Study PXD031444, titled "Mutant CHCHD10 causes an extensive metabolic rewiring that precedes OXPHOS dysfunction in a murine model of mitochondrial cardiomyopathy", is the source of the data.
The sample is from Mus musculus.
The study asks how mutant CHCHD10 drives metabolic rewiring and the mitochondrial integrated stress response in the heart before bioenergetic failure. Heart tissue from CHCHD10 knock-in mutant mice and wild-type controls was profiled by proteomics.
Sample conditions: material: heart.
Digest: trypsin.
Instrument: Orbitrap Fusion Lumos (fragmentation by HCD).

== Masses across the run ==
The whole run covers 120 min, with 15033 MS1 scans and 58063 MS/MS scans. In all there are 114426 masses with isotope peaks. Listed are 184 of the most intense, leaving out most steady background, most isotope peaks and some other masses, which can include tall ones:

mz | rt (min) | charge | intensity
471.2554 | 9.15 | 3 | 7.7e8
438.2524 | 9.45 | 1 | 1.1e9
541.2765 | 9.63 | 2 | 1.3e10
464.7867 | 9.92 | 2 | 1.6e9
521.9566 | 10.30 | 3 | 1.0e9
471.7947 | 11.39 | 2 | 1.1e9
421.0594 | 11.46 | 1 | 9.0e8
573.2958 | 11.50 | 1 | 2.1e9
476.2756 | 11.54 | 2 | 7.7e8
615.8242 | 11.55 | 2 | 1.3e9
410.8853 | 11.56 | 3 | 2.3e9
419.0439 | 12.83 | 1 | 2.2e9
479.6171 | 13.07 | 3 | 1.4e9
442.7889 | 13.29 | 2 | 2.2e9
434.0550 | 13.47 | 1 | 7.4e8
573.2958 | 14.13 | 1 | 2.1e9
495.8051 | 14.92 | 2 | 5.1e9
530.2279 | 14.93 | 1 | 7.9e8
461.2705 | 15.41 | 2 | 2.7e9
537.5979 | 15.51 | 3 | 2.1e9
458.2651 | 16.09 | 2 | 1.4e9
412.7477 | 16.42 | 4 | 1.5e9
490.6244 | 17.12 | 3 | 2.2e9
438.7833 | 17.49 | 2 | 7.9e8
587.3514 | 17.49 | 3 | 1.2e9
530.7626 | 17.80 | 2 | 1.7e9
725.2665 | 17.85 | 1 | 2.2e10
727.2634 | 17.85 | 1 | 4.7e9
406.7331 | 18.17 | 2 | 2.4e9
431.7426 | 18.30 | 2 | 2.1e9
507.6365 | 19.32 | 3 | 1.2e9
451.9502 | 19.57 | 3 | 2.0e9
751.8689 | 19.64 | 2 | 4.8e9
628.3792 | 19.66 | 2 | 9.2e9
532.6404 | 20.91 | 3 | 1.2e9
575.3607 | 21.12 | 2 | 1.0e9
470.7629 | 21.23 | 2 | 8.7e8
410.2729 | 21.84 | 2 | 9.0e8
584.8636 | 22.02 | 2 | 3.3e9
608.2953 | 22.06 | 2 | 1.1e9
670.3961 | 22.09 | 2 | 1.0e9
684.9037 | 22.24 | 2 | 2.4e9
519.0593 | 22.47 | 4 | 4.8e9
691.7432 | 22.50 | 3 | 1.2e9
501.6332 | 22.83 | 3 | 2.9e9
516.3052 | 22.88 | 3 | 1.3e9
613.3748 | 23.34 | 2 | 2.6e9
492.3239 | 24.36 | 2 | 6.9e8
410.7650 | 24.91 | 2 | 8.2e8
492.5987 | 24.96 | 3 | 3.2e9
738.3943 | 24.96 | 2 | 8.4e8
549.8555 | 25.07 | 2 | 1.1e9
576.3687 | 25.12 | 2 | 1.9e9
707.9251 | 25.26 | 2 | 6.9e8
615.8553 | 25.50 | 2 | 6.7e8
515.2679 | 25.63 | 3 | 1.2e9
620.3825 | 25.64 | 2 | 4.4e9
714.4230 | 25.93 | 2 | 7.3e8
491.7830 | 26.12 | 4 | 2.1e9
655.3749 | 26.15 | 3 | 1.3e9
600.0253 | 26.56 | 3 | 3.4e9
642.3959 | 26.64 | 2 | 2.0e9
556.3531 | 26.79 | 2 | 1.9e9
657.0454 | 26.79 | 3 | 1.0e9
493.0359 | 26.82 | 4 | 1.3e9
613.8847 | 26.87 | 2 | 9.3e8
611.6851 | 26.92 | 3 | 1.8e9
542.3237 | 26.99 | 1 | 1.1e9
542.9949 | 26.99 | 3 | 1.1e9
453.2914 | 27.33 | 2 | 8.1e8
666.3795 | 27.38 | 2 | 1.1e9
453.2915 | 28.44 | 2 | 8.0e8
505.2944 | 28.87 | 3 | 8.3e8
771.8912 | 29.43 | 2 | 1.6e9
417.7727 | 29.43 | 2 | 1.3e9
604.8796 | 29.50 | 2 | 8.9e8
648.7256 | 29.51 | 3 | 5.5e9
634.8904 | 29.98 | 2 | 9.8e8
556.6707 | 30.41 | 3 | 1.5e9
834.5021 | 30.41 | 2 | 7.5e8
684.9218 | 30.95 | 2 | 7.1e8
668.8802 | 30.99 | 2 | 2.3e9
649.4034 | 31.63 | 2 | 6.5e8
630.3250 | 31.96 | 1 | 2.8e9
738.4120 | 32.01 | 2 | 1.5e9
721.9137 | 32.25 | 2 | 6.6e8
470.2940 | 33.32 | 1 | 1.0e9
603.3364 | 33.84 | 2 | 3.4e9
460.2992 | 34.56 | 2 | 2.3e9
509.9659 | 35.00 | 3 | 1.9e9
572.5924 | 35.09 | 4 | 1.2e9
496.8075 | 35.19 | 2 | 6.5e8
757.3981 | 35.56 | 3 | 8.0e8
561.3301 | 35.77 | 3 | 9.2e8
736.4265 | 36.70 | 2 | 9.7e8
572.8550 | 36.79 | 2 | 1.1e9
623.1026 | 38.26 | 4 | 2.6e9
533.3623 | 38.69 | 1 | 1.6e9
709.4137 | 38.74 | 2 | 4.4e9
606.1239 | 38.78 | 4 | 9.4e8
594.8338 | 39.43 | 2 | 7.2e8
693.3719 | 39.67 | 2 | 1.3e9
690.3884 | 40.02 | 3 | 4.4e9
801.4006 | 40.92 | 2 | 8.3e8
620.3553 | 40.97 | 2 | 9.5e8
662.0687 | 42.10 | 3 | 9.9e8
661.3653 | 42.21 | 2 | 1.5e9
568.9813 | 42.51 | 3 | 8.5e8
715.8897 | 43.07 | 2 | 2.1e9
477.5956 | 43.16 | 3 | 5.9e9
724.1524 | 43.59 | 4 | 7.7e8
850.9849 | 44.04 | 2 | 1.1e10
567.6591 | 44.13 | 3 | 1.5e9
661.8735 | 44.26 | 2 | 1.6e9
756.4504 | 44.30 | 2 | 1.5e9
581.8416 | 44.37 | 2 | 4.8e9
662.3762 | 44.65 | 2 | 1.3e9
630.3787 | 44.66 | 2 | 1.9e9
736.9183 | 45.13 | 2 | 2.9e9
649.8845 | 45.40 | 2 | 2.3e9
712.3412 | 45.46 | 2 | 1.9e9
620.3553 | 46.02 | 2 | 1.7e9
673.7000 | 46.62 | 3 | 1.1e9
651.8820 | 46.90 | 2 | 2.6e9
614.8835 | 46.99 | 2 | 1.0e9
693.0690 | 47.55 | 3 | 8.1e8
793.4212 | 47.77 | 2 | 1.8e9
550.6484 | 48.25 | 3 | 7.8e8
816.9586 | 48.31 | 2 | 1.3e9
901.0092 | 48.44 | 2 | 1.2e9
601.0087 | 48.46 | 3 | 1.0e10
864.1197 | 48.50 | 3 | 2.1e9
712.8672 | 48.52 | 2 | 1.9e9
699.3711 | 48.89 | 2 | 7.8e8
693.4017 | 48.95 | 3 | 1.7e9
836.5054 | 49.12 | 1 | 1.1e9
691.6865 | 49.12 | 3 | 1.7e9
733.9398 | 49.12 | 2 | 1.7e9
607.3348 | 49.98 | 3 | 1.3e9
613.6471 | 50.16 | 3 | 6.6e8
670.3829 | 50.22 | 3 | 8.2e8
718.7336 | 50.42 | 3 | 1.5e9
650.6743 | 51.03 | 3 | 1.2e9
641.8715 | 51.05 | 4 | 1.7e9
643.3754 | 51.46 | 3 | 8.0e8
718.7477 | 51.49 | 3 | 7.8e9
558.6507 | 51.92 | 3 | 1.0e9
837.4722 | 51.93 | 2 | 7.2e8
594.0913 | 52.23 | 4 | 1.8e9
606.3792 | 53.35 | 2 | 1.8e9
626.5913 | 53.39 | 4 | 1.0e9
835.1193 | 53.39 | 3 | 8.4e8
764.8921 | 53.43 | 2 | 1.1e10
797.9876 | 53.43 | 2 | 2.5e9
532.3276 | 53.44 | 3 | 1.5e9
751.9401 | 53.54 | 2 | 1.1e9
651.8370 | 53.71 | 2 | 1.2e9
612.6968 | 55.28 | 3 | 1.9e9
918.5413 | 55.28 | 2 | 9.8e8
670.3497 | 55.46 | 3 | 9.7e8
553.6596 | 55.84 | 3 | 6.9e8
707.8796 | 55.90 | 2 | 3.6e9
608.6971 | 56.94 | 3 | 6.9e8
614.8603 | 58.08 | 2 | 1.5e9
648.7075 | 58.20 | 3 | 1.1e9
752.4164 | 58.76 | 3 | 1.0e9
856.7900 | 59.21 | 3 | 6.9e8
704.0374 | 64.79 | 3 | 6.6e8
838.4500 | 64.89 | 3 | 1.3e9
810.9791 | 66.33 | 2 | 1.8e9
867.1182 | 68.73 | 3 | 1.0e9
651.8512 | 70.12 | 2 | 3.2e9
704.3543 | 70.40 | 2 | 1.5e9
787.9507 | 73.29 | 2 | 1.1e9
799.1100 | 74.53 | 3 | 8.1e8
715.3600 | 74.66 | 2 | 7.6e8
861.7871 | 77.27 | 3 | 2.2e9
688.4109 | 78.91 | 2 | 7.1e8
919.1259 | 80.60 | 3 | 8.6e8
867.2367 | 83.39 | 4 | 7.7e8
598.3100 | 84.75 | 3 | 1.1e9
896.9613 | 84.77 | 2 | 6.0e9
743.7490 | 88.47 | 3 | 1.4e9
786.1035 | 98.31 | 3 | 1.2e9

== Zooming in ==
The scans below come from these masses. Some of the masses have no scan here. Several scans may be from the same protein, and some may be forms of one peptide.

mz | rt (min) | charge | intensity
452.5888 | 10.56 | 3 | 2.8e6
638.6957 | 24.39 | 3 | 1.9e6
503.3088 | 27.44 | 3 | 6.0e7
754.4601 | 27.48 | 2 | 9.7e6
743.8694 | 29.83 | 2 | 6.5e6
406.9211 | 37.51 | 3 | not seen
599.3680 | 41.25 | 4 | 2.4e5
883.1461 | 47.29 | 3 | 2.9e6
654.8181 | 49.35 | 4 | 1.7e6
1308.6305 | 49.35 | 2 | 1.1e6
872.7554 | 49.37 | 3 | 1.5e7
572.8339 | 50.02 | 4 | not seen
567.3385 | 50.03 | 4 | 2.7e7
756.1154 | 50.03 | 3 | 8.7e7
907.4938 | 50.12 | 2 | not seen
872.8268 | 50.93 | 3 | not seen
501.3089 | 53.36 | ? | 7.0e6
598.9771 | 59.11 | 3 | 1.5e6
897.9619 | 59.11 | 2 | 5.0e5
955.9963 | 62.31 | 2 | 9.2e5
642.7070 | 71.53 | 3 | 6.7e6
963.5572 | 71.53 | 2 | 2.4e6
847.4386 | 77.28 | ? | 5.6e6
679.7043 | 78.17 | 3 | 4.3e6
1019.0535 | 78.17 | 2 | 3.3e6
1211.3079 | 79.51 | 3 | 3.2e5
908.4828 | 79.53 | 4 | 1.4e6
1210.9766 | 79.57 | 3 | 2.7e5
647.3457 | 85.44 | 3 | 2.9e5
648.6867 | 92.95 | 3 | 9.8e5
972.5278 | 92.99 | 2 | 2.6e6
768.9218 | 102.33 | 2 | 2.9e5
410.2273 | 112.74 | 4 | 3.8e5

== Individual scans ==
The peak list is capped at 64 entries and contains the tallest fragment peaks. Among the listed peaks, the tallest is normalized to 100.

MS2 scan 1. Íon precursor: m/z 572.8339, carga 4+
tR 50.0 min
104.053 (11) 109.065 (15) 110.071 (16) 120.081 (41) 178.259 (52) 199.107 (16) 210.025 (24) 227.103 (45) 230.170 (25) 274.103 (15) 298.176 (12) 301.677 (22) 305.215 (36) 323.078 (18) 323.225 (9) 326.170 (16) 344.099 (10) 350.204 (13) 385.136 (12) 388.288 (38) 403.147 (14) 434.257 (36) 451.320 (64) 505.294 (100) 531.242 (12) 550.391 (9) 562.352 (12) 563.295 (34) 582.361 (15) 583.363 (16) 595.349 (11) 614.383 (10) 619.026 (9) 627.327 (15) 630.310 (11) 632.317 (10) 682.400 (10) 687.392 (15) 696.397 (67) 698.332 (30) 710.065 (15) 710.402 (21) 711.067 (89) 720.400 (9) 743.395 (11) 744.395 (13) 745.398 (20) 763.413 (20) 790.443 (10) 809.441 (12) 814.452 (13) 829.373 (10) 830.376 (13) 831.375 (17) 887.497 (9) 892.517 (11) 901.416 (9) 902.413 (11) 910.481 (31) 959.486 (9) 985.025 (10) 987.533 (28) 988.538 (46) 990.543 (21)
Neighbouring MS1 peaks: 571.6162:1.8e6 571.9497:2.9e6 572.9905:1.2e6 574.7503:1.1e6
Assigned peaks: 451.320 y1 +K[+304.2071], 550.391 y2 +V, 892.517 y10^2, 595.349 y10^3, 619.026 y11^3 +A, 434.257 b1 +[+304.2071]-E, 505.294 b2 +A, 959.486 b6, 696.397 b7^2 +K[+304.2071], 687.392 b7-H2O^2, 790.443 internal-PMEK[+304.2071], 887.497 internal-PPMEK[+304.2071], 104.053 imm(M), 305.215 whole tag
Suggested sequence: [+304.2071]-EAPPMEK[+304.2071]PEVVK[+304.2071] and a sodium ion in place of a proton (+21.982 Da), position not fixed by the fragments, strong
Source protein: Small ribosomal subunit protein uS19 (Rps15, P62843)

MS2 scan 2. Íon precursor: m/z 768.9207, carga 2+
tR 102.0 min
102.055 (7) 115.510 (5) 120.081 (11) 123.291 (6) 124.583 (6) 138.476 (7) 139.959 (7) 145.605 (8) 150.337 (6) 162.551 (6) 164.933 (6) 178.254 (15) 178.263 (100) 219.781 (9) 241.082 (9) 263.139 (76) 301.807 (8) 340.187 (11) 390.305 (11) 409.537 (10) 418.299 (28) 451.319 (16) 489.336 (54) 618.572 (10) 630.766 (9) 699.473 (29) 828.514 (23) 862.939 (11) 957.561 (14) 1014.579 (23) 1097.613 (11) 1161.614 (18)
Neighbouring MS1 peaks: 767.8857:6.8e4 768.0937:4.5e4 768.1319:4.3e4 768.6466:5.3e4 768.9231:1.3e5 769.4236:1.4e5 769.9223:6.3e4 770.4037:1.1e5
Assigned peaks: 263.139 y2 +PF, 418.299 b1 +[+304.2071]-I, 489.336 b2 +A, 699.473 b4 +PL, 828.514 b5 +E, 957.561 b6 +E, 1014.579 b7 +G, 1161.614 b8 +M[+15.9949], 1097.613 b8-CH4SO, 390.305 a1, 340.187 internal-PLE, 102.055 imm(E), 120.081 imm(F)
Suggested sequence: [+304.2071]-IAPLEEGM[+15.9949]LPF, very strong
Source protein: Electrogenic aspartate/glutamate antiporter SLC25A13, mitochondrial (Slc25a13, Q9QXX4)

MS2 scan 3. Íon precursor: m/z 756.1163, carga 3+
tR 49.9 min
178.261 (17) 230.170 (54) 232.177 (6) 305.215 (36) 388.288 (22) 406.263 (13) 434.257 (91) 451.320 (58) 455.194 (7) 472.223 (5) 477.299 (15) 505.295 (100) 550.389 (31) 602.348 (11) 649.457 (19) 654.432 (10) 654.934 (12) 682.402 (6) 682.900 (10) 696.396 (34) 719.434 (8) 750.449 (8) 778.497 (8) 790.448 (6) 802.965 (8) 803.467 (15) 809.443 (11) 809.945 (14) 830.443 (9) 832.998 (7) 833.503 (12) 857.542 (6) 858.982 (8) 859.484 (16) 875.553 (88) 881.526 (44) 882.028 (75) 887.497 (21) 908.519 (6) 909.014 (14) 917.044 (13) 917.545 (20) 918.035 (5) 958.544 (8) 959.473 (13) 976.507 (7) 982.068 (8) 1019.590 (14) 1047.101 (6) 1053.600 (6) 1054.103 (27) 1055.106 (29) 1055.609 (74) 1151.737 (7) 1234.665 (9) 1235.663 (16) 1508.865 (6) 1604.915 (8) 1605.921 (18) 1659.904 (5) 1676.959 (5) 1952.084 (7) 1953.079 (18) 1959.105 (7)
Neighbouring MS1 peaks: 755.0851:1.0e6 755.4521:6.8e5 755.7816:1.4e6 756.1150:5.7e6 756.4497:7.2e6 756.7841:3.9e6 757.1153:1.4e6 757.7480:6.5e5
Compared with scan 1, this peptide measures about 21.98 Da lighter. The peaks in common include scan 1's b1, b2, b7^2, y1 and y2. Shifted by that mass, divided by the ion's charge: scan 1's y10^2 to 881.526.
Assigned peaks: 451.320 y1 +K[+304.2071], 550.389 y2 +V, 649.457 y3 +V, 778.497 y4 +E, 875.553 y5 +P, 654.432 y6^2 +K[+304.2071], 832.998 y9^2 +PME, 881.526 y10^2 +P, 917.044 y11^2 +A, 434.257 b1 +[+304.2071]-E, 505.295 b2 +A, 602.348 b3 +P, 830.443 b5 +PM, 696.396 b7^2 +EK[+304.2071], 809.443 b9^2 +PE, 858.982 b10^2 +V, 908.519 b11^2 +V, 857.542 y5-H2O, 406.263 a1, 477.299 a2, 455.194 internal-PPME, 790.448 internal-PMEK[+304.2071], 887.497 internal-PPMEK[+304.2071], 305.215 whole tag, 654.934 y6^2 13C, 809.945 b9^2 13C, 833.503 y9^2 13C, 859.484 b10^2 13C, 882.028 y10^2 13C, 917.545 y11^2 13C
Suggested sequence: [+304.2071]-EAPPMEK[+304.2071]PEVVK[+304.2071], very strong
Source protein: Small ribosomal subunit protein uS19 (Rps15, P62843)

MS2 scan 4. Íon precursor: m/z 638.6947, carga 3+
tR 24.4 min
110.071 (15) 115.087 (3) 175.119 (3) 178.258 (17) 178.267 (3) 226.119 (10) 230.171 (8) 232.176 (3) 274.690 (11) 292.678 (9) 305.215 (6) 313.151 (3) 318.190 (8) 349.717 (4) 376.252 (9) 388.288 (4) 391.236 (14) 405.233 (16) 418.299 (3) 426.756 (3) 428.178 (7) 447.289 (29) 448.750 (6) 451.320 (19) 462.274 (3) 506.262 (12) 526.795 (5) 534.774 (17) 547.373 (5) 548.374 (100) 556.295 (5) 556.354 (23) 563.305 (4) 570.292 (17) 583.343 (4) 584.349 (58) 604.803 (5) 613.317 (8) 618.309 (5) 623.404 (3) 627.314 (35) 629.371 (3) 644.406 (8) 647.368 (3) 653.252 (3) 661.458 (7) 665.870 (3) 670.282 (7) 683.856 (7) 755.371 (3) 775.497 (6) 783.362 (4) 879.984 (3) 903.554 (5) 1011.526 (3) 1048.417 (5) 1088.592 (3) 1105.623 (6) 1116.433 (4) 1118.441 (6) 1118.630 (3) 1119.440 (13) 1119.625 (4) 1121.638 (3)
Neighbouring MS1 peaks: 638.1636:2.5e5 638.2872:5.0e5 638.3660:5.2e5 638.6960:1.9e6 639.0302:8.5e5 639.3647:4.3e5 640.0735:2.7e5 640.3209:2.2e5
Assigned peaks: 451.320 y1 +K[+304.2071], 548.374 y2 +P, 274.690 y2^2, 661.458 y3 +L, 775.497 y4 +N, 903.554 y6 +GA, 1105.623 y8 +SD, 665.870 y10^2 +PQ, 376.252 b1 +[+304.2071]-A, 447.289 b2 +A, 584.349 b3 +H, 292.678 b3^2, 405.233 b5^2 +PQ, 448.750 b6^2 +S, 1011.526 b7 +D, 506.262 b7^2, 534.774 b8^2 +G, 570.292 b9^2 +A, 627.314 b10^2 +N, 683.856 b11^2 +L, 1088.592 y8-NH3, 618.309 b10-H2O^2, 556.354 a3, 226.119 internal-PQ, 313.151 internal-PQS, 428.178 internal-PQSD, 110.071 imm(H), 305.215 whole tag
Suggested sequence: [+304.2071]-AAHPQSDGANLPK[+304.2071], very strong
Source protein: Glycosylphosphatidylinositol-anchored high density lipoprotein-binding protein 1 (Gpihbp1, Q9D1N2)

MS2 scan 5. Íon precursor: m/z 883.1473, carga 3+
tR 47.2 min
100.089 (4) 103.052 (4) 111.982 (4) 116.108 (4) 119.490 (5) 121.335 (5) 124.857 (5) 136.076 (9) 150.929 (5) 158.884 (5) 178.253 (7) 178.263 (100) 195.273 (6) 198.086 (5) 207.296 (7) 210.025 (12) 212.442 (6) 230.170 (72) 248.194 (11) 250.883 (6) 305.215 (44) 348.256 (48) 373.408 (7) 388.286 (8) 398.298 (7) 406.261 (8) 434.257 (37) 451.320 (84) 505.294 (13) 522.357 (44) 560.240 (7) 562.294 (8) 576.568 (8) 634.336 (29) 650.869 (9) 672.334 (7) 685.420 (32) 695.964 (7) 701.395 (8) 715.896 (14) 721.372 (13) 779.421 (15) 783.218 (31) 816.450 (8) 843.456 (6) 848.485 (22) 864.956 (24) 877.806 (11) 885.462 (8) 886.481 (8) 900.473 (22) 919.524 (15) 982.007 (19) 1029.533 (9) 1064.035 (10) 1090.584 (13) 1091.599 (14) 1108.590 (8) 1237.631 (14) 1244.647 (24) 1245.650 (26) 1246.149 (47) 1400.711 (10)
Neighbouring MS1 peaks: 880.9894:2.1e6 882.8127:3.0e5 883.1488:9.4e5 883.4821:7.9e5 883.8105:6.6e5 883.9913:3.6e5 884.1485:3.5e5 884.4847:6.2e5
Assigned peaks: 451.320 y1 +K[+304.2071], 522.357 y2 +A, 685.420 y3 +Y, 848.485 y4 +Y, 919.524 y5 +A, 1090.584 y7 +GN, 434.257 b1 +[+304.2071]-E, 505.294 b2 +A, 634.336 b3 +E, 721.372 b4 +S, 650.869 b6^2 +FK[+304.2071], 779.421 b8^2 +EQ, 864.956 b10^2 +GN, 900.473 b11^2 +A, 982.007 b12^2 +Y, 406.261 a1, 136.076 imm(Y), 305.215 whole tag
Suggested sequence: [+304.2071]-EAESFK[+304.2071]EQGNAYYAK[+304.2071], very strong
Source protein: DnaJ homolog subfamily C member 7 (Dnajc7, Q9QYI3)

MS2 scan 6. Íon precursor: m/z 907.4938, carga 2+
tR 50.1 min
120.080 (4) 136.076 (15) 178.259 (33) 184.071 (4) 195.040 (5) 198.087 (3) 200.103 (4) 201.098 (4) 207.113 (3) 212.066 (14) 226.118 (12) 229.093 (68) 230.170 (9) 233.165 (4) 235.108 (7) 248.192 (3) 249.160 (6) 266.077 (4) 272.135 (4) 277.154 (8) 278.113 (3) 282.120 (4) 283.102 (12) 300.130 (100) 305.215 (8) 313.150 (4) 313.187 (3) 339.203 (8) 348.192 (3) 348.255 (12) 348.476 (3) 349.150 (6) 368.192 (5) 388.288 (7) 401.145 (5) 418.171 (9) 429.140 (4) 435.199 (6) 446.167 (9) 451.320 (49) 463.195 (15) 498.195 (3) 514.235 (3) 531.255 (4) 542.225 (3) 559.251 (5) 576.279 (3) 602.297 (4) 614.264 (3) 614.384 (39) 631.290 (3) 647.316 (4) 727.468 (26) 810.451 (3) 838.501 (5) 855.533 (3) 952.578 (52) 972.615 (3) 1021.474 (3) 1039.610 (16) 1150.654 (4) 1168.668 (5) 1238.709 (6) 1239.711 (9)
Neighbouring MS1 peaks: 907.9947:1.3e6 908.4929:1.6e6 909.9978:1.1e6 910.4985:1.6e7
Assigned peaks: 451.320 y1 +K[+304.2071], 614.384 y2 +Y, 727.468 y3 +L, 855.533 y4 +Q, 952.578 y5 +P, 1039.610 y6 +S, 1238.709 y8 +AQ, 229.093 b2 +NN, 300.130 b3 +A, 463.195 b4 +Y, 576.279 b5 +L, 647.316 b6 +A, 838.501 y4-NH3, 1150.654 y7-NH3, 212.066 b2-NH3, 282.120 b3-H2O, 283.102 b3-NH3, 446.167 b4-NH3, 559.251 b5-NH3, 201.098 a2, 272.135 a3, 435.199 a4, 200.103 internal-AQ, 207.113 internal-AY-CO, 226.118 internal-PQ, 235.108 internal-AY, 249.160 internal-YL-CO, 277.154 internal-YL, 313.150 internal-QSP, 313.187 internal-LAQ, 339.203 internal-PQL, 348.192 internal-AYL, 349.150 internal-NAY, 136.076 imm(Y), 305.215 whole tag, 1239.711 y8 13C
Suggested sequence: NNAYLAQSPQLYK[+304.2071], very strong
Source protein: Aspartate--tRNA ligase, cytoplasmic (Dars1, Q922B2)

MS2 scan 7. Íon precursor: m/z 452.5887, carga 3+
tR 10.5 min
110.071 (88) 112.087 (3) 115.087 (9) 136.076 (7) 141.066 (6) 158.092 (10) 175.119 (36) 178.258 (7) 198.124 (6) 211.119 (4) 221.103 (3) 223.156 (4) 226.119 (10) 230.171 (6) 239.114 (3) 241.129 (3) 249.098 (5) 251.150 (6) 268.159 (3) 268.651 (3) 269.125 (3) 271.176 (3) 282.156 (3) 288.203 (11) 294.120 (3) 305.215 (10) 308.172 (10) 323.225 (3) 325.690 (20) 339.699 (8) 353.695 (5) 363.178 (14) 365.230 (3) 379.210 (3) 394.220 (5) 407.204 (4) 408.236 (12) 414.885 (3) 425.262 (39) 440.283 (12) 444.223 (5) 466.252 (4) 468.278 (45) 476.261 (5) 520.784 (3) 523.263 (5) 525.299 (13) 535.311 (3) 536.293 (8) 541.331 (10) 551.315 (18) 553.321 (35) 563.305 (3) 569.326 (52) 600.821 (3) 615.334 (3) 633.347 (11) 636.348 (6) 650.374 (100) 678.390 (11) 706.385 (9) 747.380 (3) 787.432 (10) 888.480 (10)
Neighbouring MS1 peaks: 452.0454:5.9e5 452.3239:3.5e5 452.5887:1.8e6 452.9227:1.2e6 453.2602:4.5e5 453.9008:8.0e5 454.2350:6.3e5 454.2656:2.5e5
Assigned peaks: 175.119 y1 +R, 288.203 y2 +I, 425.262 y3 +H, 553.321 y4 +Q, 650.374 y5 +P, 325.690 y5^2, 787.432 y6 +H, 394.220 y6^2, 888.480 y7 +T, 468.278 b1 +[+304.2071]-Y, 569.326 b2 +T, 706.385 b3 +H, 353.695 b3^2, 466.252 b5^2 +PQ, 158.092 y1-NH3, 271.176 y2-NH3, 408.236 y3-NH3, 535.311 y4-H2O, 536.293 y4-NH3, 268.651 y4-NH3^2, 633.347 y5-NH3, 551.315 b2-H2O, 440.283 a1, 541.331 a2, 678.390 a3, 198.124 internal-PQ-CO, 211.119 internal-TH-CO, 221.103 internal-TH-H2O, 223.156 internal-HI-CO, 226.119 internal-PQ, 239.114 internal-TH, 251.150 internal-HI, 363.178 internal-HPQ, 379.210 internal-QHI, 476.261 internal-PQHI, 110.071 imm(H), 112.087 imm(R-NH3), 136.076 imm(Y), 305.215 whole tag
Suggested sequence: [+304.2071]-YTHPQHIR, very strong
Source protein: Malonyl-CoA-acyl carrier protein transacylase, mitochondrial (Mcat, Q8R3F5)

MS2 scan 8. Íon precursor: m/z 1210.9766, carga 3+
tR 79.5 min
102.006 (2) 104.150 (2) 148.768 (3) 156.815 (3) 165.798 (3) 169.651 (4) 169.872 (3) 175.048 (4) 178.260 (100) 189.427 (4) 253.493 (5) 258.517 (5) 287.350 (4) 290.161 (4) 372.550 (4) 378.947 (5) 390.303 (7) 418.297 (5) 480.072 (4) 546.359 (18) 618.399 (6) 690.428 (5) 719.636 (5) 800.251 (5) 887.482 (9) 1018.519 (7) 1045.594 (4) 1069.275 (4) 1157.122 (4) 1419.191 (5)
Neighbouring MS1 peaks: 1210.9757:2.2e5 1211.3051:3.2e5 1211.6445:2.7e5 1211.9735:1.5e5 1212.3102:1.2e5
Assigned peaks: 618.399 y6^2, 690.428 y8^2 +SG, 418.297 b1 +[+304.2071]-I, 546.359 b2 +Q, 887.482 b5 +PED, 1018.519 b6 +M, 390.303 a1
Suggested sequence: [+304.2071]-IQPEDMFVC[+57.0215]DINEQDISGPPASK[+304.2071]K[+304.2071], strong
Source protein: Methylthioribulose-1-phosphate dehydratase (Apip, Q9WVQ5)

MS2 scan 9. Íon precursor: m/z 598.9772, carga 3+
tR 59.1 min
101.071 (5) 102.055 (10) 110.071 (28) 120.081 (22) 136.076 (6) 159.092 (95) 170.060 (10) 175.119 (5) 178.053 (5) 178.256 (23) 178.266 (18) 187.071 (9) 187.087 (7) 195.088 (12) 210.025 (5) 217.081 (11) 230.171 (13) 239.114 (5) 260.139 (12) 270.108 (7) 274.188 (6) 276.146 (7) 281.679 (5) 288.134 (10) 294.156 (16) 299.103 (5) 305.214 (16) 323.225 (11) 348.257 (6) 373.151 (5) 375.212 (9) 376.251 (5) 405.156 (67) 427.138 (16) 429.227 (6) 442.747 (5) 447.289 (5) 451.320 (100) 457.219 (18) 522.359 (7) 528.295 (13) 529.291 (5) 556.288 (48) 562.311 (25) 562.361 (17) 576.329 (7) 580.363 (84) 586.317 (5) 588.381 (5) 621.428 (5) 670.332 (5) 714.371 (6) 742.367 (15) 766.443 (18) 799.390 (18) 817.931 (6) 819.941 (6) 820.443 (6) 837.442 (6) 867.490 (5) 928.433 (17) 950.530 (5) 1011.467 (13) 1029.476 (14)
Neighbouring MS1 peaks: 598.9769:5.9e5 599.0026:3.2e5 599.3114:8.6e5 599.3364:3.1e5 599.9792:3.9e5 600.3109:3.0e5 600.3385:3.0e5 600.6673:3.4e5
Assigned peaks: 451.320 y1 +K[+304.2071], 580.363 y2 +E, 766.443 y3 +W, 867.490 y4 +T, 195.088 b2 +HG, 294.156 b3 +V, 457.219 b4 +Y, 556.288 b5 +V, 742.367 b6 +W, 799.390 b7 +G, 928.433 b8 +E, 1029.476 b9 +T, 281.679 y2-H2O^2, 375.212 y3-NH3^2, 276.146 b3-H2O, 1011.467 b9-H2O, 429.227 a4, 528.295 a5, 714.371 a6, 187.071 internal-GE, 260.139 internal-TW-CO, 288.134 internal-TW, 373.151 internal-WGE, 102.055 imm(E), 110.071 imm(H), 136.076 imm(Y), 159.092 imm(W), 305.214 whole tag
Suggested sequence: HGVYVWGETWEK[+304.2071], very strong
Source protein: Methylthioribulose-1-phosphate dehydratase (Apip, Q9WVQ5)

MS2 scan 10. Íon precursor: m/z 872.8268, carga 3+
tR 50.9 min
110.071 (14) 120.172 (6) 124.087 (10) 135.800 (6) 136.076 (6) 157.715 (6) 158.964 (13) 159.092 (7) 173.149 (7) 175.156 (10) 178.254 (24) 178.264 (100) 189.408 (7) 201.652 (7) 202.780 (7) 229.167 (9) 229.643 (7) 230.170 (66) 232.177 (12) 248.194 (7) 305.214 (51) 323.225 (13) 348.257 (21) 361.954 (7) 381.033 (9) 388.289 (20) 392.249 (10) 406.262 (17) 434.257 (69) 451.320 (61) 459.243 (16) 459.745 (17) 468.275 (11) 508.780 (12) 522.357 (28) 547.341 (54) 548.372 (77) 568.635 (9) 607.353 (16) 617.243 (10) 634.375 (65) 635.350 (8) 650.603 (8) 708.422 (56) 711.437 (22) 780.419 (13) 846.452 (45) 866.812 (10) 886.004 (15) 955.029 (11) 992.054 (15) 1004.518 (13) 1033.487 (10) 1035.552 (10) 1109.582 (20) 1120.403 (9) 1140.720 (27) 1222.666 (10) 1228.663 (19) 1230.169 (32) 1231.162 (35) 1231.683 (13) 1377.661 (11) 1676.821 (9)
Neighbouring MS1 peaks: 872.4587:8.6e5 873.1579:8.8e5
Assigned peaks: 451.320 y1 +K[+304.2071], 522.357 y2 +A, 708.422 y4 +GE, 1140.720 y5 +K[+304.2071], 886.004 y11^2, 992.054 y13^2 +PD, 1035.552 y14^2 +S, 434.257 b1 +[+304.2071]-E, 547.341 b2 +L, 634.375 b3 +S, 846.452 b5 +PD, 1004.518 b7 +GT, 1377.661 b10 +MNQ, 955.029 b12^2 +VK[+304.2071], 406.262 a1, 866.812 prec-H2O^3, 305.214 whole tag
Suggested sequence: [+304.2071]-ELSPDGTMNQVK[+304.2071]GEAK[+304.2071], very strong
Source protein: Apolipoprotein D (Apod, P51910)

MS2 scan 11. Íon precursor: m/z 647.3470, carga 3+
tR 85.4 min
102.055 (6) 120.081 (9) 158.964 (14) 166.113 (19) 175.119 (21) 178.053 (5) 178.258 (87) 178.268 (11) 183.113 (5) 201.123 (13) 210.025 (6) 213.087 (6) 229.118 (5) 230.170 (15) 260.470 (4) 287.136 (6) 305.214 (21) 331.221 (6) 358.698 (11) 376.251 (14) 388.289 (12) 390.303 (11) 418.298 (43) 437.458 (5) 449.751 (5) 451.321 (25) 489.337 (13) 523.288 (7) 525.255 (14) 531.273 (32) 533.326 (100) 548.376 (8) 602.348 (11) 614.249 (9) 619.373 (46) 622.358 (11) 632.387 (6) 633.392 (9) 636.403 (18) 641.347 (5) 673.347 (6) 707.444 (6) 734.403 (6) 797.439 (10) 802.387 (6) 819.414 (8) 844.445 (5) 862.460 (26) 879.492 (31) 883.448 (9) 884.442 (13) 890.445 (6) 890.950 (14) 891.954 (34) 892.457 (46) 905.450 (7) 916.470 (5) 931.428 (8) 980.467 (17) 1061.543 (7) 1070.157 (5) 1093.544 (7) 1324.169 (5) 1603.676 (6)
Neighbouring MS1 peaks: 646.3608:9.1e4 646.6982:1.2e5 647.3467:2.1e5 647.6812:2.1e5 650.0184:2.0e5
Assigned peaks: 175.119 y1 +R, 331.221 y2 +R, 166.113 y2^2, 819.414 y6, 1061.543 y8 +IE, 531.273 y8^2, 376.251 b1 +[+304.2071]-A, 489.337 b2 +L, 636.403 b3 +F, 707.444 b4 +A, 879.492 b6 +GD, 883.448 b13^2, 673.347 y5-NH3, 802.387 y6-NH3, 931.428 y7-NH3, 641.347 prec-H2O^3, 102.055 imm(E), 120.081 imm(F), 305.214 whole tag
Suggested sequence: [+304.2071]-ALFAGDIEEMVERR, very strong
Source protein: Zinc phosphodiesterase ELAC protein 2 (Elac2, Q80Y81)

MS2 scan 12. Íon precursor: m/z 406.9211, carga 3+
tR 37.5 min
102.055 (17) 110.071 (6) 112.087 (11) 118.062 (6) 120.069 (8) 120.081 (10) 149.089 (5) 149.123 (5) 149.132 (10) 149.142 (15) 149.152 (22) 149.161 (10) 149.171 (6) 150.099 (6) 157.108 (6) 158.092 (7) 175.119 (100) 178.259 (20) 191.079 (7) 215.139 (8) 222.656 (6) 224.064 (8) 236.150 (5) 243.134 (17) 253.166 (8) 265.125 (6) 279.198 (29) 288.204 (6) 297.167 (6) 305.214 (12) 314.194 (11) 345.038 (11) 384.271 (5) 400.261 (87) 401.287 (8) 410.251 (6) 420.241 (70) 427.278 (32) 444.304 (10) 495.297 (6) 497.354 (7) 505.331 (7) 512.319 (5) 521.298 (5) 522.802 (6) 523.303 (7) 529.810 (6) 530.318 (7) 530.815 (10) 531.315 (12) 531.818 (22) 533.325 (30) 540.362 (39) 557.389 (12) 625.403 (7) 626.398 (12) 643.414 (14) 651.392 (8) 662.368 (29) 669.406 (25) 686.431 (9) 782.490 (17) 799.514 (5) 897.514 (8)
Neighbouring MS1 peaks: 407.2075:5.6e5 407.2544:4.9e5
Assigned peaks: 175.119 y1 +R, 444.304 y3 +IR, 222.656 y3^2, 557.389 y4 +I, 279.198 y4^2, 686.431 y5 +E, 799.514 y6 +L, 400.261 y6^2, 420.241 b1 +[+304.2071]-D, 533.325 b2 +L, 662.368 b3 +E, 157.108 y1-H2O, 158.092 y1-NH3, 314.194 y2-NH3, 427.278 y3-NH3, 540.362 y4-NH3, 669.406 y5-NH3, 782.490 y6-NH3, 505.331 a2, 215.139 internal-LE-CO, 243.134 internal-LE, 512.319 internal-EIIR, 102.055 imm(E), 112.087 imm(R-NH3), 305.214 whole tag
Suggested sequence: [+304.2071]-DLEIIRR, very strong
Source protein: LYR motif-containing protein 4 (Lyrm4, Q8K215)

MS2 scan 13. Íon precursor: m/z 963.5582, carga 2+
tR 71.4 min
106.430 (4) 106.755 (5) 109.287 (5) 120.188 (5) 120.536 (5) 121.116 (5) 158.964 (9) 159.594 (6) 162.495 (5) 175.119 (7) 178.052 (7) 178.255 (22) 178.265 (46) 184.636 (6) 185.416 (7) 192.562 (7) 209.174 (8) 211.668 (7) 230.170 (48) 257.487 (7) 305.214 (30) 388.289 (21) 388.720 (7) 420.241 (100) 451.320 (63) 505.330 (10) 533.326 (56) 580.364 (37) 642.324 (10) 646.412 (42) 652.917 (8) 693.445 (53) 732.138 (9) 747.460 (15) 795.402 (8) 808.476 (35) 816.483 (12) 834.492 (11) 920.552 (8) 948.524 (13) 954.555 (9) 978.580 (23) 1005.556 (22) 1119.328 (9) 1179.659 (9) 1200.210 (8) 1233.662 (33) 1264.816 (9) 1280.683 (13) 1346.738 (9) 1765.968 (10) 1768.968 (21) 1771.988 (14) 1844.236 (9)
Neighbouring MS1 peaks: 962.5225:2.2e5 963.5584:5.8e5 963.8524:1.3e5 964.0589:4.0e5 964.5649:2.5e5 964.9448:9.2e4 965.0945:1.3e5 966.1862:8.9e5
Assigned peaks: 451.320 y1 +K[+304.2071], 580.364 y2 +E, 693.445 y3 +I, 808.476 y4 +D, 978.580 y6 +GI, 1179.659 y8 +SN, 1280.683 y9 +T, 420.241 b1 +[+304.2071]-D, 533.326 b2 +I, 646.412 b3 +L, 747.460 b4 +T, 834.492 b5 +S, 948.524 b6 +N, 1005.556 b7 +G, 1233.662 b9 +ID, 1346.738 b10 +I, 816.483 b5-H2O, 505.330 a2, 954.555 prec-H2O^2, 305.214 whole tag
Suggested sequence: [+304.2071]-DILTSNGIDIEK[+304.2071], very strong
Source protein: Apolipoprotein D (Apod, P51910)

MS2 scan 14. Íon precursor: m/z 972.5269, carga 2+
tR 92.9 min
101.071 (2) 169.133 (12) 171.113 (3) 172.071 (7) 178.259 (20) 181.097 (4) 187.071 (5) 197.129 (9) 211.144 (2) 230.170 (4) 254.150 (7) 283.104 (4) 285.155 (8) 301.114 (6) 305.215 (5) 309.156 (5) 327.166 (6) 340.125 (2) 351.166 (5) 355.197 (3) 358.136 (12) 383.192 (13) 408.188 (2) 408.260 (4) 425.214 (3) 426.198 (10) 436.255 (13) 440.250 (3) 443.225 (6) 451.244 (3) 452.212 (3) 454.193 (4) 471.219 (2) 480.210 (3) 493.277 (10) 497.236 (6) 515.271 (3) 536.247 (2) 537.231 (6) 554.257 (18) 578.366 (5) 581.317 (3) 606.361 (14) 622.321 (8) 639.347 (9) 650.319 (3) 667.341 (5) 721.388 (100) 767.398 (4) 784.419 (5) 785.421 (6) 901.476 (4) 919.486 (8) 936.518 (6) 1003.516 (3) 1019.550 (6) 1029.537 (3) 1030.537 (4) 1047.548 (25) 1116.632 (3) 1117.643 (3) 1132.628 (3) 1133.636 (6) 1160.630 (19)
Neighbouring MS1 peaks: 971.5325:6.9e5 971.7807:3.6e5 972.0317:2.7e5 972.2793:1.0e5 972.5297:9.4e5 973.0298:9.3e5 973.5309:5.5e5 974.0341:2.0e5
Assigned peaks: 784.419 y8, 436.255 b1 +[+304.2071]-M, 493.277 b2 +G, 606.361 b3 +L, 721.388 b4 +D, 919.486 b6 +PT, 1047.548 b7 +Q, 1160.630 b8 +L, 767.398 y8-NH3, 901.476 b6-H2O, 1029.537 b7-H2O, 408.260 a1, 578.366 a3, 1019.550 a7, 169.133 internal-PV-CO, 171.113 internal-GL, 172.071 internal-NG, 187.071 internal-GE, 197.129 internal-PV, 211.144 internal-LP, 254.150 internal-PVG, 283.104 internal-GEN-H2O, 285.155 internal-NGI, 301.114 internal-GEN, 309.156 internal-PTQ-H2O, 327.166 internal-PTQ, 358.136 internal-GENG, 383.192 internal-GLDP, 440.250 internal-PTQL, 497.236 internal-PVGEN, 554.257 internal-PVGENG, 101.071 imm(Q), 305.215 whole tag, 1030.537 b7-H2O 13C
Suggested sequence: [+304.2071]-MGLDPTQLPVGENGIV, strong
Source protein: Methylthioribulose-1-phosphate dehydratase (Apip, Q9WVQ5)

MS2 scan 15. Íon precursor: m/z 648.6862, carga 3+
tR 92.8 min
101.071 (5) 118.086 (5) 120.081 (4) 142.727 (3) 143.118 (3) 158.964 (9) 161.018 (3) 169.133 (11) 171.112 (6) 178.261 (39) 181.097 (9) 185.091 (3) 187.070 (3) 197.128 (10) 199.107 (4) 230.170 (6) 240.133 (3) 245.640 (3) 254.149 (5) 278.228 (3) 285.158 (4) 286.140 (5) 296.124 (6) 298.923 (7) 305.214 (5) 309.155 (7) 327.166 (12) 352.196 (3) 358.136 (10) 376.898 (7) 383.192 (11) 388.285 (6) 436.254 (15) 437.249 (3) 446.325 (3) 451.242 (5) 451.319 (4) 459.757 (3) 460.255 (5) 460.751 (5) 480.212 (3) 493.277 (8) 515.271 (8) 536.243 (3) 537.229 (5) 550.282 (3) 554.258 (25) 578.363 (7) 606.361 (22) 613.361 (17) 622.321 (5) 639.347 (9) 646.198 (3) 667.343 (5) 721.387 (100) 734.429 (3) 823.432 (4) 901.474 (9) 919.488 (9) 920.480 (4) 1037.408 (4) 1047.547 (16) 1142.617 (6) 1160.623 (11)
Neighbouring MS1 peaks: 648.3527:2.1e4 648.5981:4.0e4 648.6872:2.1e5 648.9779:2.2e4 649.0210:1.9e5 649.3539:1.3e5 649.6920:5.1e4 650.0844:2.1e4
Same neutral mass as scan 14, at another charge and at about the same time. Shared peaks include that scan's b1, b2, b3, b4, b6, b7 and b8.
Assigned peaks: 118.086 y1 +V, 436.254 b1 +[+304.2071]-M, 493.277 b2 +G, 606.361 b3 +L, 721.387 b4 +D, 919.488 b6 +PT, 1047.547 b7 +Q, 1160.623 b8 +L, 901.474 b6-H2O, 1142.617 b8-H2O, 578.363 a3, 254.149 internal-PVG, 285.158 internal-NGI, 286.140 internal-GLD, 309.155 internal-PTQ-H2O, 327.166 internal-PTQ, 358.136 internal-GENG, 383.192 internal-GLDP, 554.258 internal-PVGENG, 101.071 imm(Q), 305.214 whole tag
Suggested sequence: [+304.2071]-MGLDPTQLPVGENGIV, very strong
Source protein: Methylthioribulose-1-phosphate dehydratase (Apip, Q9WVQ5)

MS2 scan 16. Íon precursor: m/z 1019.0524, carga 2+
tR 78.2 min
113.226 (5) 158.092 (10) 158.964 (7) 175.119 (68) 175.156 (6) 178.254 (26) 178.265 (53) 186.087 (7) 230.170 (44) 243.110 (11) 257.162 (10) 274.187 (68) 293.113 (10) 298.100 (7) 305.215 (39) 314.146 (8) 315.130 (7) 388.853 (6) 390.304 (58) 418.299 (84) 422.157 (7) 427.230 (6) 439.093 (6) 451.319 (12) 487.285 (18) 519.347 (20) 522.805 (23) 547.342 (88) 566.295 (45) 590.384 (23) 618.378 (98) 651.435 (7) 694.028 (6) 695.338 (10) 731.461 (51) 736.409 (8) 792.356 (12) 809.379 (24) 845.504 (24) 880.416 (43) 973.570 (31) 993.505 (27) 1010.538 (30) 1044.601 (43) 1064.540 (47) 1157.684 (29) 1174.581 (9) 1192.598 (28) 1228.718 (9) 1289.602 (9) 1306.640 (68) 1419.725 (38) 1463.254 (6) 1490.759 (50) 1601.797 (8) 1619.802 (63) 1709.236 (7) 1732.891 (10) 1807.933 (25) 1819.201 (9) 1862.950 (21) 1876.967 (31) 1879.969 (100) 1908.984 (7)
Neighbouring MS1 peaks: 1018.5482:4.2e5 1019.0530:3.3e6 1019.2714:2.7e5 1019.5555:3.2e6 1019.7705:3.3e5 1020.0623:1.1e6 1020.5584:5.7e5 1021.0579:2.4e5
Assigned peaks: 175.119 y1 +R, 274.187 y2 +V, 566.295 y4 +YE, 695.338 y5 +E, 809.379 y6 +N, 880.416 y7 +A, 993.505 y8 +I, 1064.540 y9 +A, 1192.598 y10 +Q, 1306.640 y11 +N, 1419.725 y12 +I, 1490.759 y13 +A, 1619.802 y14 +E, 418.299 b1 +[+304.2071]-I, 547.342 b2 +E, 618.378 b3 +A, 731.461 b4 +I, 845.504 b5 +N, 973.570 b6 +Q, 1044.601 b7 +A, 1157.684 b8 +I, 1228.718 b9 +A, 158.092 y1-NH3, 257.162 y2-NH3, 792.356 y6-NH3, 1174.581 y10-H2O, 1289.602 y11-NH3, 1601.797 y14-H2O, 390.304 a1, 519.347 a2, 590.384 a3, 1010.538 prec-NH3^2, 186.087 internal-AN, 243.110 internal-NQ, 293.113 internal-EY, 314.146 internal-NQA, 315.130 internal-ANE, 422.157 internal-EYE, 427.230 internal-AINQ, 305.215 whole tag
Suggested sequence: [+304.2071]-IEAINQAIANEYEVR, very strong
Source protein: Protein FAM98A (Fam98a, Q3TJZ6)

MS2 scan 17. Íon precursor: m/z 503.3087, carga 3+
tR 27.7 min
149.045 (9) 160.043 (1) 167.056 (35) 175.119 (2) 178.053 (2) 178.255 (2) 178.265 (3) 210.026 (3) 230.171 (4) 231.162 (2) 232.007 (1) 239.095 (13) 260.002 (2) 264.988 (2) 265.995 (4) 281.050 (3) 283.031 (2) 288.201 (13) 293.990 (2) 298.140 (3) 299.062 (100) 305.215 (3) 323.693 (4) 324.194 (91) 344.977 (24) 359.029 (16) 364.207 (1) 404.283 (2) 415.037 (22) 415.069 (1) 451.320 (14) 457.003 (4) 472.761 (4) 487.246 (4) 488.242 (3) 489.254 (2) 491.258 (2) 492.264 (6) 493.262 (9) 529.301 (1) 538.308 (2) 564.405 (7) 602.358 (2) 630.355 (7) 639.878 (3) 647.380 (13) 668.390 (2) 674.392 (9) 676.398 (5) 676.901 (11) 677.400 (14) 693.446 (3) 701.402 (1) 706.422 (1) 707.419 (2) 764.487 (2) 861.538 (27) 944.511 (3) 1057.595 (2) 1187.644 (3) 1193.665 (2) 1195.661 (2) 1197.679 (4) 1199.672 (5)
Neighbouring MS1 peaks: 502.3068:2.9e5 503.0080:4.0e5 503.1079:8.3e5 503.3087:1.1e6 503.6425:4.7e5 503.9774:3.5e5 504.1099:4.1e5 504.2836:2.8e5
Assigned peaks: 451.320 y1 +K[+304.2071], 564.405 y2 +L, 693.446 y3 +E, 764.487 y4 +A, 861.538 y5 +P, 231.162 b1^2 +[+304.2071]-R, 647.380 b3 +AD, 324.194 b3^2, 944.511 b6 +PAE, 472.761 b6^2, 1057.595 b7 +L, 529.301 b7^2, 630.355 b3-NH3, 364.207 b4-NH3^2, 298.140 internal-PAE, 305.215 whole tag
Suggested sequence: [+304.2071]-RADPAELK[+304.2071], very strong
Source protein: Electrogenic aspartate/glutamate antiporter SLC25A13, mitochondrial (Slc25a13, Q9QXX4)

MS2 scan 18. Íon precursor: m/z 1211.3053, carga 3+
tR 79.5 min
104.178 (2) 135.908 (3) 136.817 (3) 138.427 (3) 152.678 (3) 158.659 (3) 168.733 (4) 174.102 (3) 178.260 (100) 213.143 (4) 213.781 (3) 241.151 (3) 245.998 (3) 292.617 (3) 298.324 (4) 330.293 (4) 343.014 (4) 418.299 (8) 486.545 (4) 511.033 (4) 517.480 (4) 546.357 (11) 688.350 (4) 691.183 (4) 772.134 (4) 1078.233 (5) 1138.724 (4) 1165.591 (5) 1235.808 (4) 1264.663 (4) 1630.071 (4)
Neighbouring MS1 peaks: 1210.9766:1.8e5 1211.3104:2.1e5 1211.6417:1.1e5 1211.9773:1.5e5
Assigned peaks: 1235.808 y6, 418.299 b1 +[+304.2071]-I, 546.357 b2 +Q, 1165.591 b7, 1264.663 b8 +V
Suggested sequence: [+304.2071]-IQPEDMFVC[+57.0215]DINEQDISGPPASK[+304.2071]K[+304.2071] as its M+1 isotope, strong
Source protein: Methylthioribulose-1-phosphate dehydratase (Apip, Q9WVQ5)

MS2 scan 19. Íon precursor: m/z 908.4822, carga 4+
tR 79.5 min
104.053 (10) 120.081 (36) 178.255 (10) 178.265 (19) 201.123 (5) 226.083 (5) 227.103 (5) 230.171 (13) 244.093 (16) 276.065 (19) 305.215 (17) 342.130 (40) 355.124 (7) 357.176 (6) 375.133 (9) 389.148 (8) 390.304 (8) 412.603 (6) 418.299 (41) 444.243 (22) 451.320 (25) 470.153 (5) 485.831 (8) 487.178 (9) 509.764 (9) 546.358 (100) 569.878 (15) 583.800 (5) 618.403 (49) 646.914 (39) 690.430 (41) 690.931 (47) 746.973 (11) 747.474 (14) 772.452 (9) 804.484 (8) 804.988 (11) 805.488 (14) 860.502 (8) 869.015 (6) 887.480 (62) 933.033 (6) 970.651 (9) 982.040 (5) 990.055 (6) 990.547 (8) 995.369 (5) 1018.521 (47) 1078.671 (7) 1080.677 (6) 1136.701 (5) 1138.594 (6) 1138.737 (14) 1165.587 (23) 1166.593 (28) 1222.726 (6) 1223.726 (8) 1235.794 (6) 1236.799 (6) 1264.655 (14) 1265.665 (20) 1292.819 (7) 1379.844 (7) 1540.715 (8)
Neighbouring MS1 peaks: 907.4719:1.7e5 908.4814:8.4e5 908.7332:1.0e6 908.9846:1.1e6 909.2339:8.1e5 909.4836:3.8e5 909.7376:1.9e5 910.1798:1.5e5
Same neutral mass as scan 8, in a different charge state and at about the same time. Shared peaks include that scan's b1, b2, b5, b6, y6^2 and y8^2.
Assigned peaks: 451.320 y1 +K[+304.2071], 970.651 y3 +SK[+304.2071], 485.831 y3^2, 1138.737 y5 +PA, 569.878 y5^2, 1235.794 y6 +P, 618.403 y6^2, 412.603 y6^3, 1292.819 y7 +G, 646.914 y7^2, 1379.844 y8 +S, 690.430 y8^2, 746.973 y9^2 +I, 804.484 y10^2 +D, 933.033 y12^2 +EQ, 990.055 y13^2 +N, 418.299 b1 +[+304.2071]-I, 546.358 b2 +Q, 772.452 b4 +PE, 887.480 b5 +D, 1018.521 b6 +M, 1165.587 b7 +F, 1264.655 b8 +V, 390.304 a1, 201.123 internal-IS, 226.083 internal-NE-H2O, 227.103 internal-PE, 244.093 internal-NE, 276.065 internal-C[+57.0215]D, 342.130 internal-PED, 357.176 internal-INE, 375.133 internal-VC[+57.0215]D, 389.148 internal-C[+57.0215]DI, 487.178 internal-NEQD, 104.053 imm(M), 120.081 imm(F), 305.215 whole tag, 690.931 y8^2 13C, 747.474 y9^2 13C, 804.988 y10^2 13C, 805.488 y10^2 13C2, 1166.593 b7 13C, 1236.799 y6 13C, 1265.665 b8 13C
Suggested sequence: [+304.2071]-IQPEDMFVC[+57.0215]DINEQDISGPPASK[+304.2071]K[+304.2071], very strong
Source protein: Methylthioribulose-1-phosphate dehydratase (Apip, Q9WVQ5)

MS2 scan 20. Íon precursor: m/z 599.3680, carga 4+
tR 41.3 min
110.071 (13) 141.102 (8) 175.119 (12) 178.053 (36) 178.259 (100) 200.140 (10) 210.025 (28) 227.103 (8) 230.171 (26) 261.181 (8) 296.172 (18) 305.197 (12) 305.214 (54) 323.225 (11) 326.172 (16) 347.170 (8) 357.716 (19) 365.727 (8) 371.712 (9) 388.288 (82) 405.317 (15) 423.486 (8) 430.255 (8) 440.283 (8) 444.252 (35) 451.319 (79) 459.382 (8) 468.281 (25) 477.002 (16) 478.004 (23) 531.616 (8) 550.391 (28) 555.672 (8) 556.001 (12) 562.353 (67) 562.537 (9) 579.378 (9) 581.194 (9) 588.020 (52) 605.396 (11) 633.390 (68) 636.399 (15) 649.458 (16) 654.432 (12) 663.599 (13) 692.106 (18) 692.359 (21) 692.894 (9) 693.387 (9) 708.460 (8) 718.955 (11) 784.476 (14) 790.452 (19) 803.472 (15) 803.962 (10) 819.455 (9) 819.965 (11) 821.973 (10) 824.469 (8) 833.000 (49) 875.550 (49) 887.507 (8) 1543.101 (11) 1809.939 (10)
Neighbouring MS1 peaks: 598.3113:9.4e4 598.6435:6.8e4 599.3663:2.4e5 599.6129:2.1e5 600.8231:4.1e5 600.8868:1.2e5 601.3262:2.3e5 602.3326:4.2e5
Relative to scan 3, the neutral mass is about 128.12 Da heavier. Recurring here: scan 3's y1, y2, y3, y5, y6^2 and y9^2.
Assigned peaks: 451.319 y1 +K[+304.2071], 550.391 y2 +V, 649.458 y3 +V, 875.550 y5 +PE, 654.432 y6^2 +K[+304.2071], 718.955 y7^2 +E, 784.476 y8^2 +M, 833.000 y9^2 +P, 555.672 y9^3, 588.020 y10^3 +P, 562.353 b2 +K[+304.2071]E, 633.390 b3 +A, 365.727 b4^2 +P, 405.317 a1, 605.396 a3, 326.172 internal-PEV, 790.452 internal-PMEK[+304.2071], 305.214 whole tag, 556.001 y9^3 13C
Suggested sequence: K[+304.2071]EAPPMEK[+304.2071]PEVVK[+304.2071], strong
Source protein: Small ribosomal subunit protein uS19 (Rps15, P62843)

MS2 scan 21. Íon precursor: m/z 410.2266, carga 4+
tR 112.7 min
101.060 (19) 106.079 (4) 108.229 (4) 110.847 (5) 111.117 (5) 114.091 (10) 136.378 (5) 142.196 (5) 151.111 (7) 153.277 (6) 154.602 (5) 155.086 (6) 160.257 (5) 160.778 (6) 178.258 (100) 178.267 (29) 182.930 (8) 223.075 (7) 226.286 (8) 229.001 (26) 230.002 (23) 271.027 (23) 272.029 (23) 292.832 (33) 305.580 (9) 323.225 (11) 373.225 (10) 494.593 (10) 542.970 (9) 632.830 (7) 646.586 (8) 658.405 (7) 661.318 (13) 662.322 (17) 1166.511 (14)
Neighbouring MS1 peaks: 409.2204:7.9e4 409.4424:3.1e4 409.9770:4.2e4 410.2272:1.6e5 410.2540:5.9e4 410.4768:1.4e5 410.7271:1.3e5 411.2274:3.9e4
Assigned peaks: nothing assigned
Suggested sequence: unknown

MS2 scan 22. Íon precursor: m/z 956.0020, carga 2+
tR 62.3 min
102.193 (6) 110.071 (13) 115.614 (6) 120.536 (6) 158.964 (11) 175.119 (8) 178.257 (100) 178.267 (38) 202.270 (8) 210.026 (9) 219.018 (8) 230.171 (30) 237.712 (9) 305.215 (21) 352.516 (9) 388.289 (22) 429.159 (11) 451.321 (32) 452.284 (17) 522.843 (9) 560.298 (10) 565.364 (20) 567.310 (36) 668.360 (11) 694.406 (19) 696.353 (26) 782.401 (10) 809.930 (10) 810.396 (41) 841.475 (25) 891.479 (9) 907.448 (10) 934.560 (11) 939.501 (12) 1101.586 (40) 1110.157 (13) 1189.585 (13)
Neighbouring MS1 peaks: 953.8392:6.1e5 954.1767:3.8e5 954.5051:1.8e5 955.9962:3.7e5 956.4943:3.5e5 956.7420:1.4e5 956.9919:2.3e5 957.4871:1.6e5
Assigned peaks: 451.321 y1 +K[+304.2071], 565.364 y2 +N, 694.406 y3 +E, 841.475 y4 +F, 1101.586 y6 +PY, 452.284 b1 +[+304.2071]-F, 567.310 b2 +D, 696.353 b3 +E, 810.396 b4 +N, 907.448 b5 +P, 668.360 a3, 782.401 a4, 305.215 whole tag
Suggested sequence: [+304.2071]-FDENPYFENK[+304.2071], strong
Source protein: Protein SET (Set, Q9EQU5)

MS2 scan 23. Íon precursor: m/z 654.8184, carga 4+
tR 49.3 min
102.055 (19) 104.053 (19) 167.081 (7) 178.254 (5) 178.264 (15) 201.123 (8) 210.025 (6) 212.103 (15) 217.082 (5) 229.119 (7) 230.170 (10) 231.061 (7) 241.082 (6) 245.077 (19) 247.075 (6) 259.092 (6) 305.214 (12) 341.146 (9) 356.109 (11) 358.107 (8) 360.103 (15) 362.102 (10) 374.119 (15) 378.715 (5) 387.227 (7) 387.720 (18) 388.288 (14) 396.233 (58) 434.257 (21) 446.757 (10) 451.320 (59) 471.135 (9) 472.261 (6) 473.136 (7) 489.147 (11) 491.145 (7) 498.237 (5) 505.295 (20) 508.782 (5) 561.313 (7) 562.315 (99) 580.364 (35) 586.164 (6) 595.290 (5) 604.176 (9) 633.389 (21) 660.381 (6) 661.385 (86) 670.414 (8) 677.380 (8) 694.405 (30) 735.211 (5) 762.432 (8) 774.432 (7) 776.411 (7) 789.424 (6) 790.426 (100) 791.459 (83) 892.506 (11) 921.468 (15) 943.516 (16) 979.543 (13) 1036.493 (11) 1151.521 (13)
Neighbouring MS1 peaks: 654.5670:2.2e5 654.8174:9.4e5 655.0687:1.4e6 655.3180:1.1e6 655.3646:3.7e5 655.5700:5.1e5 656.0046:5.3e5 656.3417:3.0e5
Assigned peaks: 451.320 y1 +K[+304.2071], 580.364 y2 +E, 694.405 y3 +N, 791.459 y4 +P, 396.233 y4^2, 892.506 y5 +T, 446.757 y5^2, 979.543 y6 +S, 434.257 b1 +[+304.2071]-E, 505.295 b2 +A, 562.315 b3 +G, 661.385 b4 +V, 790.426 b5 +E, 921.468 b6 +M, 1036.493 b7 +D, 1151.521 b8 +D, 677.380 y3-NH3, 774.432 y4-NH3, 387.227 y4-H2O^2, 387.720 y4-NH3^2, 633.389 a4, 762.432 a5, 201.123 internal-LS, 212.103 internal-PN, 217.082 internal-DE-CO, 229.119 internal-VE, 231.061 internal-DD, 241.082 internal-EE-H2O, 245.077 internal-DE, 247.075 internal-MD, 259.092 internal-EE, 341.146 internal-PNE, 356.109 internal-DEE-H2O, 360.103 internal-DDE, 362.102 internal-MDD, 374.119 internal-DEE, 489.147 internal-DDEE, 491.145 internal-EMDD, 102.055 imm(E), 104.053 imm(M), 305.214 whole tag
Suggested sequence: [+304.2071]-EAGVEMDDEEDLSTPNEK[+304.2071], very strong
Source protein: Aspartate--tRNA ligase, cytoplasmic (Dars1, Q922B2)

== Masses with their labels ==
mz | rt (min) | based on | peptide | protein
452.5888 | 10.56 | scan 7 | [+304.2071]-YTHPQHIR | Mcat
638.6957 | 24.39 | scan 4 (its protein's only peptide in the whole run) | [+304.2071]-AAHPQSDGANLPK[+304.2071] | Gpihbp1 (rests on one peptide)
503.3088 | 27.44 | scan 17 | [+304.2071]-RADPAELK[+304.2071] | Slc25a13
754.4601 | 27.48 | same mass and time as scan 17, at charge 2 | [+304.2071]-RADPAELK[+304.2071] | Slc25a13
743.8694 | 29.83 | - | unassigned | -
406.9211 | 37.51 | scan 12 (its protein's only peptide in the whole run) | [+304.2071]-DLEIIRR | Lyrm4 (rests on one peptide)
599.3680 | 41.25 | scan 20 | K[+304.2071]EAPPMEK[+304.2071]PEVVK[+304.2071] | Rps15
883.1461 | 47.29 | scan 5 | [+304.2071]-EAESFK[+304.2071]EQGNAYYAK[+304.2071] | Dnajc7
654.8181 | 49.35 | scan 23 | [+304.2071]-EAGVEMDDEEDLSTPNEK[+304.2071] | Dars1
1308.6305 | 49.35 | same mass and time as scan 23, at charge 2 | [+304.2071]-EAGVEMDDEEDLSTPNEK[+304.2071] | Dars1
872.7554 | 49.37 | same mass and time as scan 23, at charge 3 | [+304.2071]-EAGVEMDDEEDLSTPNEK[+304.2071] | Dars1
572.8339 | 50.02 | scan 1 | [+304.2071]-EAPPMEK[+304.2071]PEVVK[+304.2071], carrying a sodium ion in place of a proton (+21.982 Da) at an undetermined site | Rps15
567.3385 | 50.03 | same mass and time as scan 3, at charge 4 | [+304.2071]-EAPPMEK[+304.2071]PEVVK[+304.2071] | Rps15
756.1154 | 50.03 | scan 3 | [+304.2071]-EAPPMEK[+304.2071]PEVVK[+304.2071] | Rps15
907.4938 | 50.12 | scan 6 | NNAYLAQSPQLYK[+304.2071] | Dars1
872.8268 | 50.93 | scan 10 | [+304.2071]-ELSPDGTMNQVK[+304.2071]GEAK[+304.2071] | Apod
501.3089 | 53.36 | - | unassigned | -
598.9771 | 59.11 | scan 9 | HGVYVWGETWEK[+304.2071] | Apip
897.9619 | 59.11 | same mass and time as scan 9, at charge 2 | HGVYVWGETWEK[+304.2071] | Apip
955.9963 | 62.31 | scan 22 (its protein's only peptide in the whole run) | [+304.2071]-FDENPYFENK[+304.2071] | Set (rests on one peptide)
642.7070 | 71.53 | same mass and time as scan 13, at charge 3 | [+304.2071]-DILTSNGIDIEK[+304.2071] | Apod
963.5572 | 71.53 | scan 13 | [+304.2071]-DILTSNGIDIEK[+304.2071] | Apod
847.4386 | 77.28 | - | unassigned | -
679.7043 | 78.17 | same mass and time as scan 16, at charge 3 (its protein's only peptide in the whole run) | [+304.2071]-IEAINQAIANEYEVR | Fam98a (rests on one peptide)
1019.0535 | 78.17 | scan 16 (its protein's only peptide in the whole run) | [+304.2071]-IEAINQAIANEYEVR | Fam98a (rests on one peptide)
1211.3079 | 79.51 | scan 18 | [+304.2071]-IQPEDMFVC[+57.0215]DINEQDISGPPASK[+304.2071]K[+304.2071] as its M+1 isotope | Apip
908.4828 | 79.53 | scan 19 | [+304.2071]-IQPEDMFVC[+57.0215]DINEQDISGPPASK[+304.2071]K[+304.2071] | Apip
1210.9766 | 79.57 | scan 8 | [+304.2071]-IQPEDMFVC[+57.0215]DINEQDISGPPASK[+304.2071]K[+304.2071] | Apip
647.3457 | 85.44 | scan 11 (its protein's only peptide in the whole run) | [+304.2071]-ALFAGDIEEMVERR | Elac2 (rests on one peptide)
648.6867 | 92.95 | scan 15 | [+304.2071]-MGLDPTQLPVGENGIV | Apip
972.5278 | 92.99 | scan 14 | [+304.2071]-MGLDPTQLPVGENGIV | Apip
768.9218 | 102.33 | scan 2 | [+304.2071]-IAPLEEGM[+15.9949]LPF | Slc25a13
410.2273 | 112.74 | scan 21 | unassigned | -

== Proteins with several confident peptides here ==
- Scans 1, 3 and 20: 2 peptides of Small ribosomal subunit protein uS19 (Rps15, P62843). These scans cover residues 65-77 of its 145 residues.
- Scans 2 and 17: 2 peptides of Electrogenic aspartate/glutamate antiporter SLC25A13, mitochondrial (Slc25a13, Q9QXX4). These scans cover residues 11-18 and 293-303 of its 676 residues.
- Scans 6 and 23: 2 peptides of Aspartate--tRNA ligase, cytoplasmic (Dars1, Q922B2). These scans cover residues 242-254 and 357-374 of its 501 residues.
- Scans 8, 9, 14, 15, 18 and 19: 3 peptides of Methylthioribulose-1-phosphate dehydratase (Apip, Q9WVQ5). These scans cover residues 67-90, 194-205 and 226-241 of its 241 residues.
- Scans 10 and 13: 2 peptides of Apolipoprotein D (Apod, P51910). These scans cover residues 80-95 and 165-176 of its 189 residues.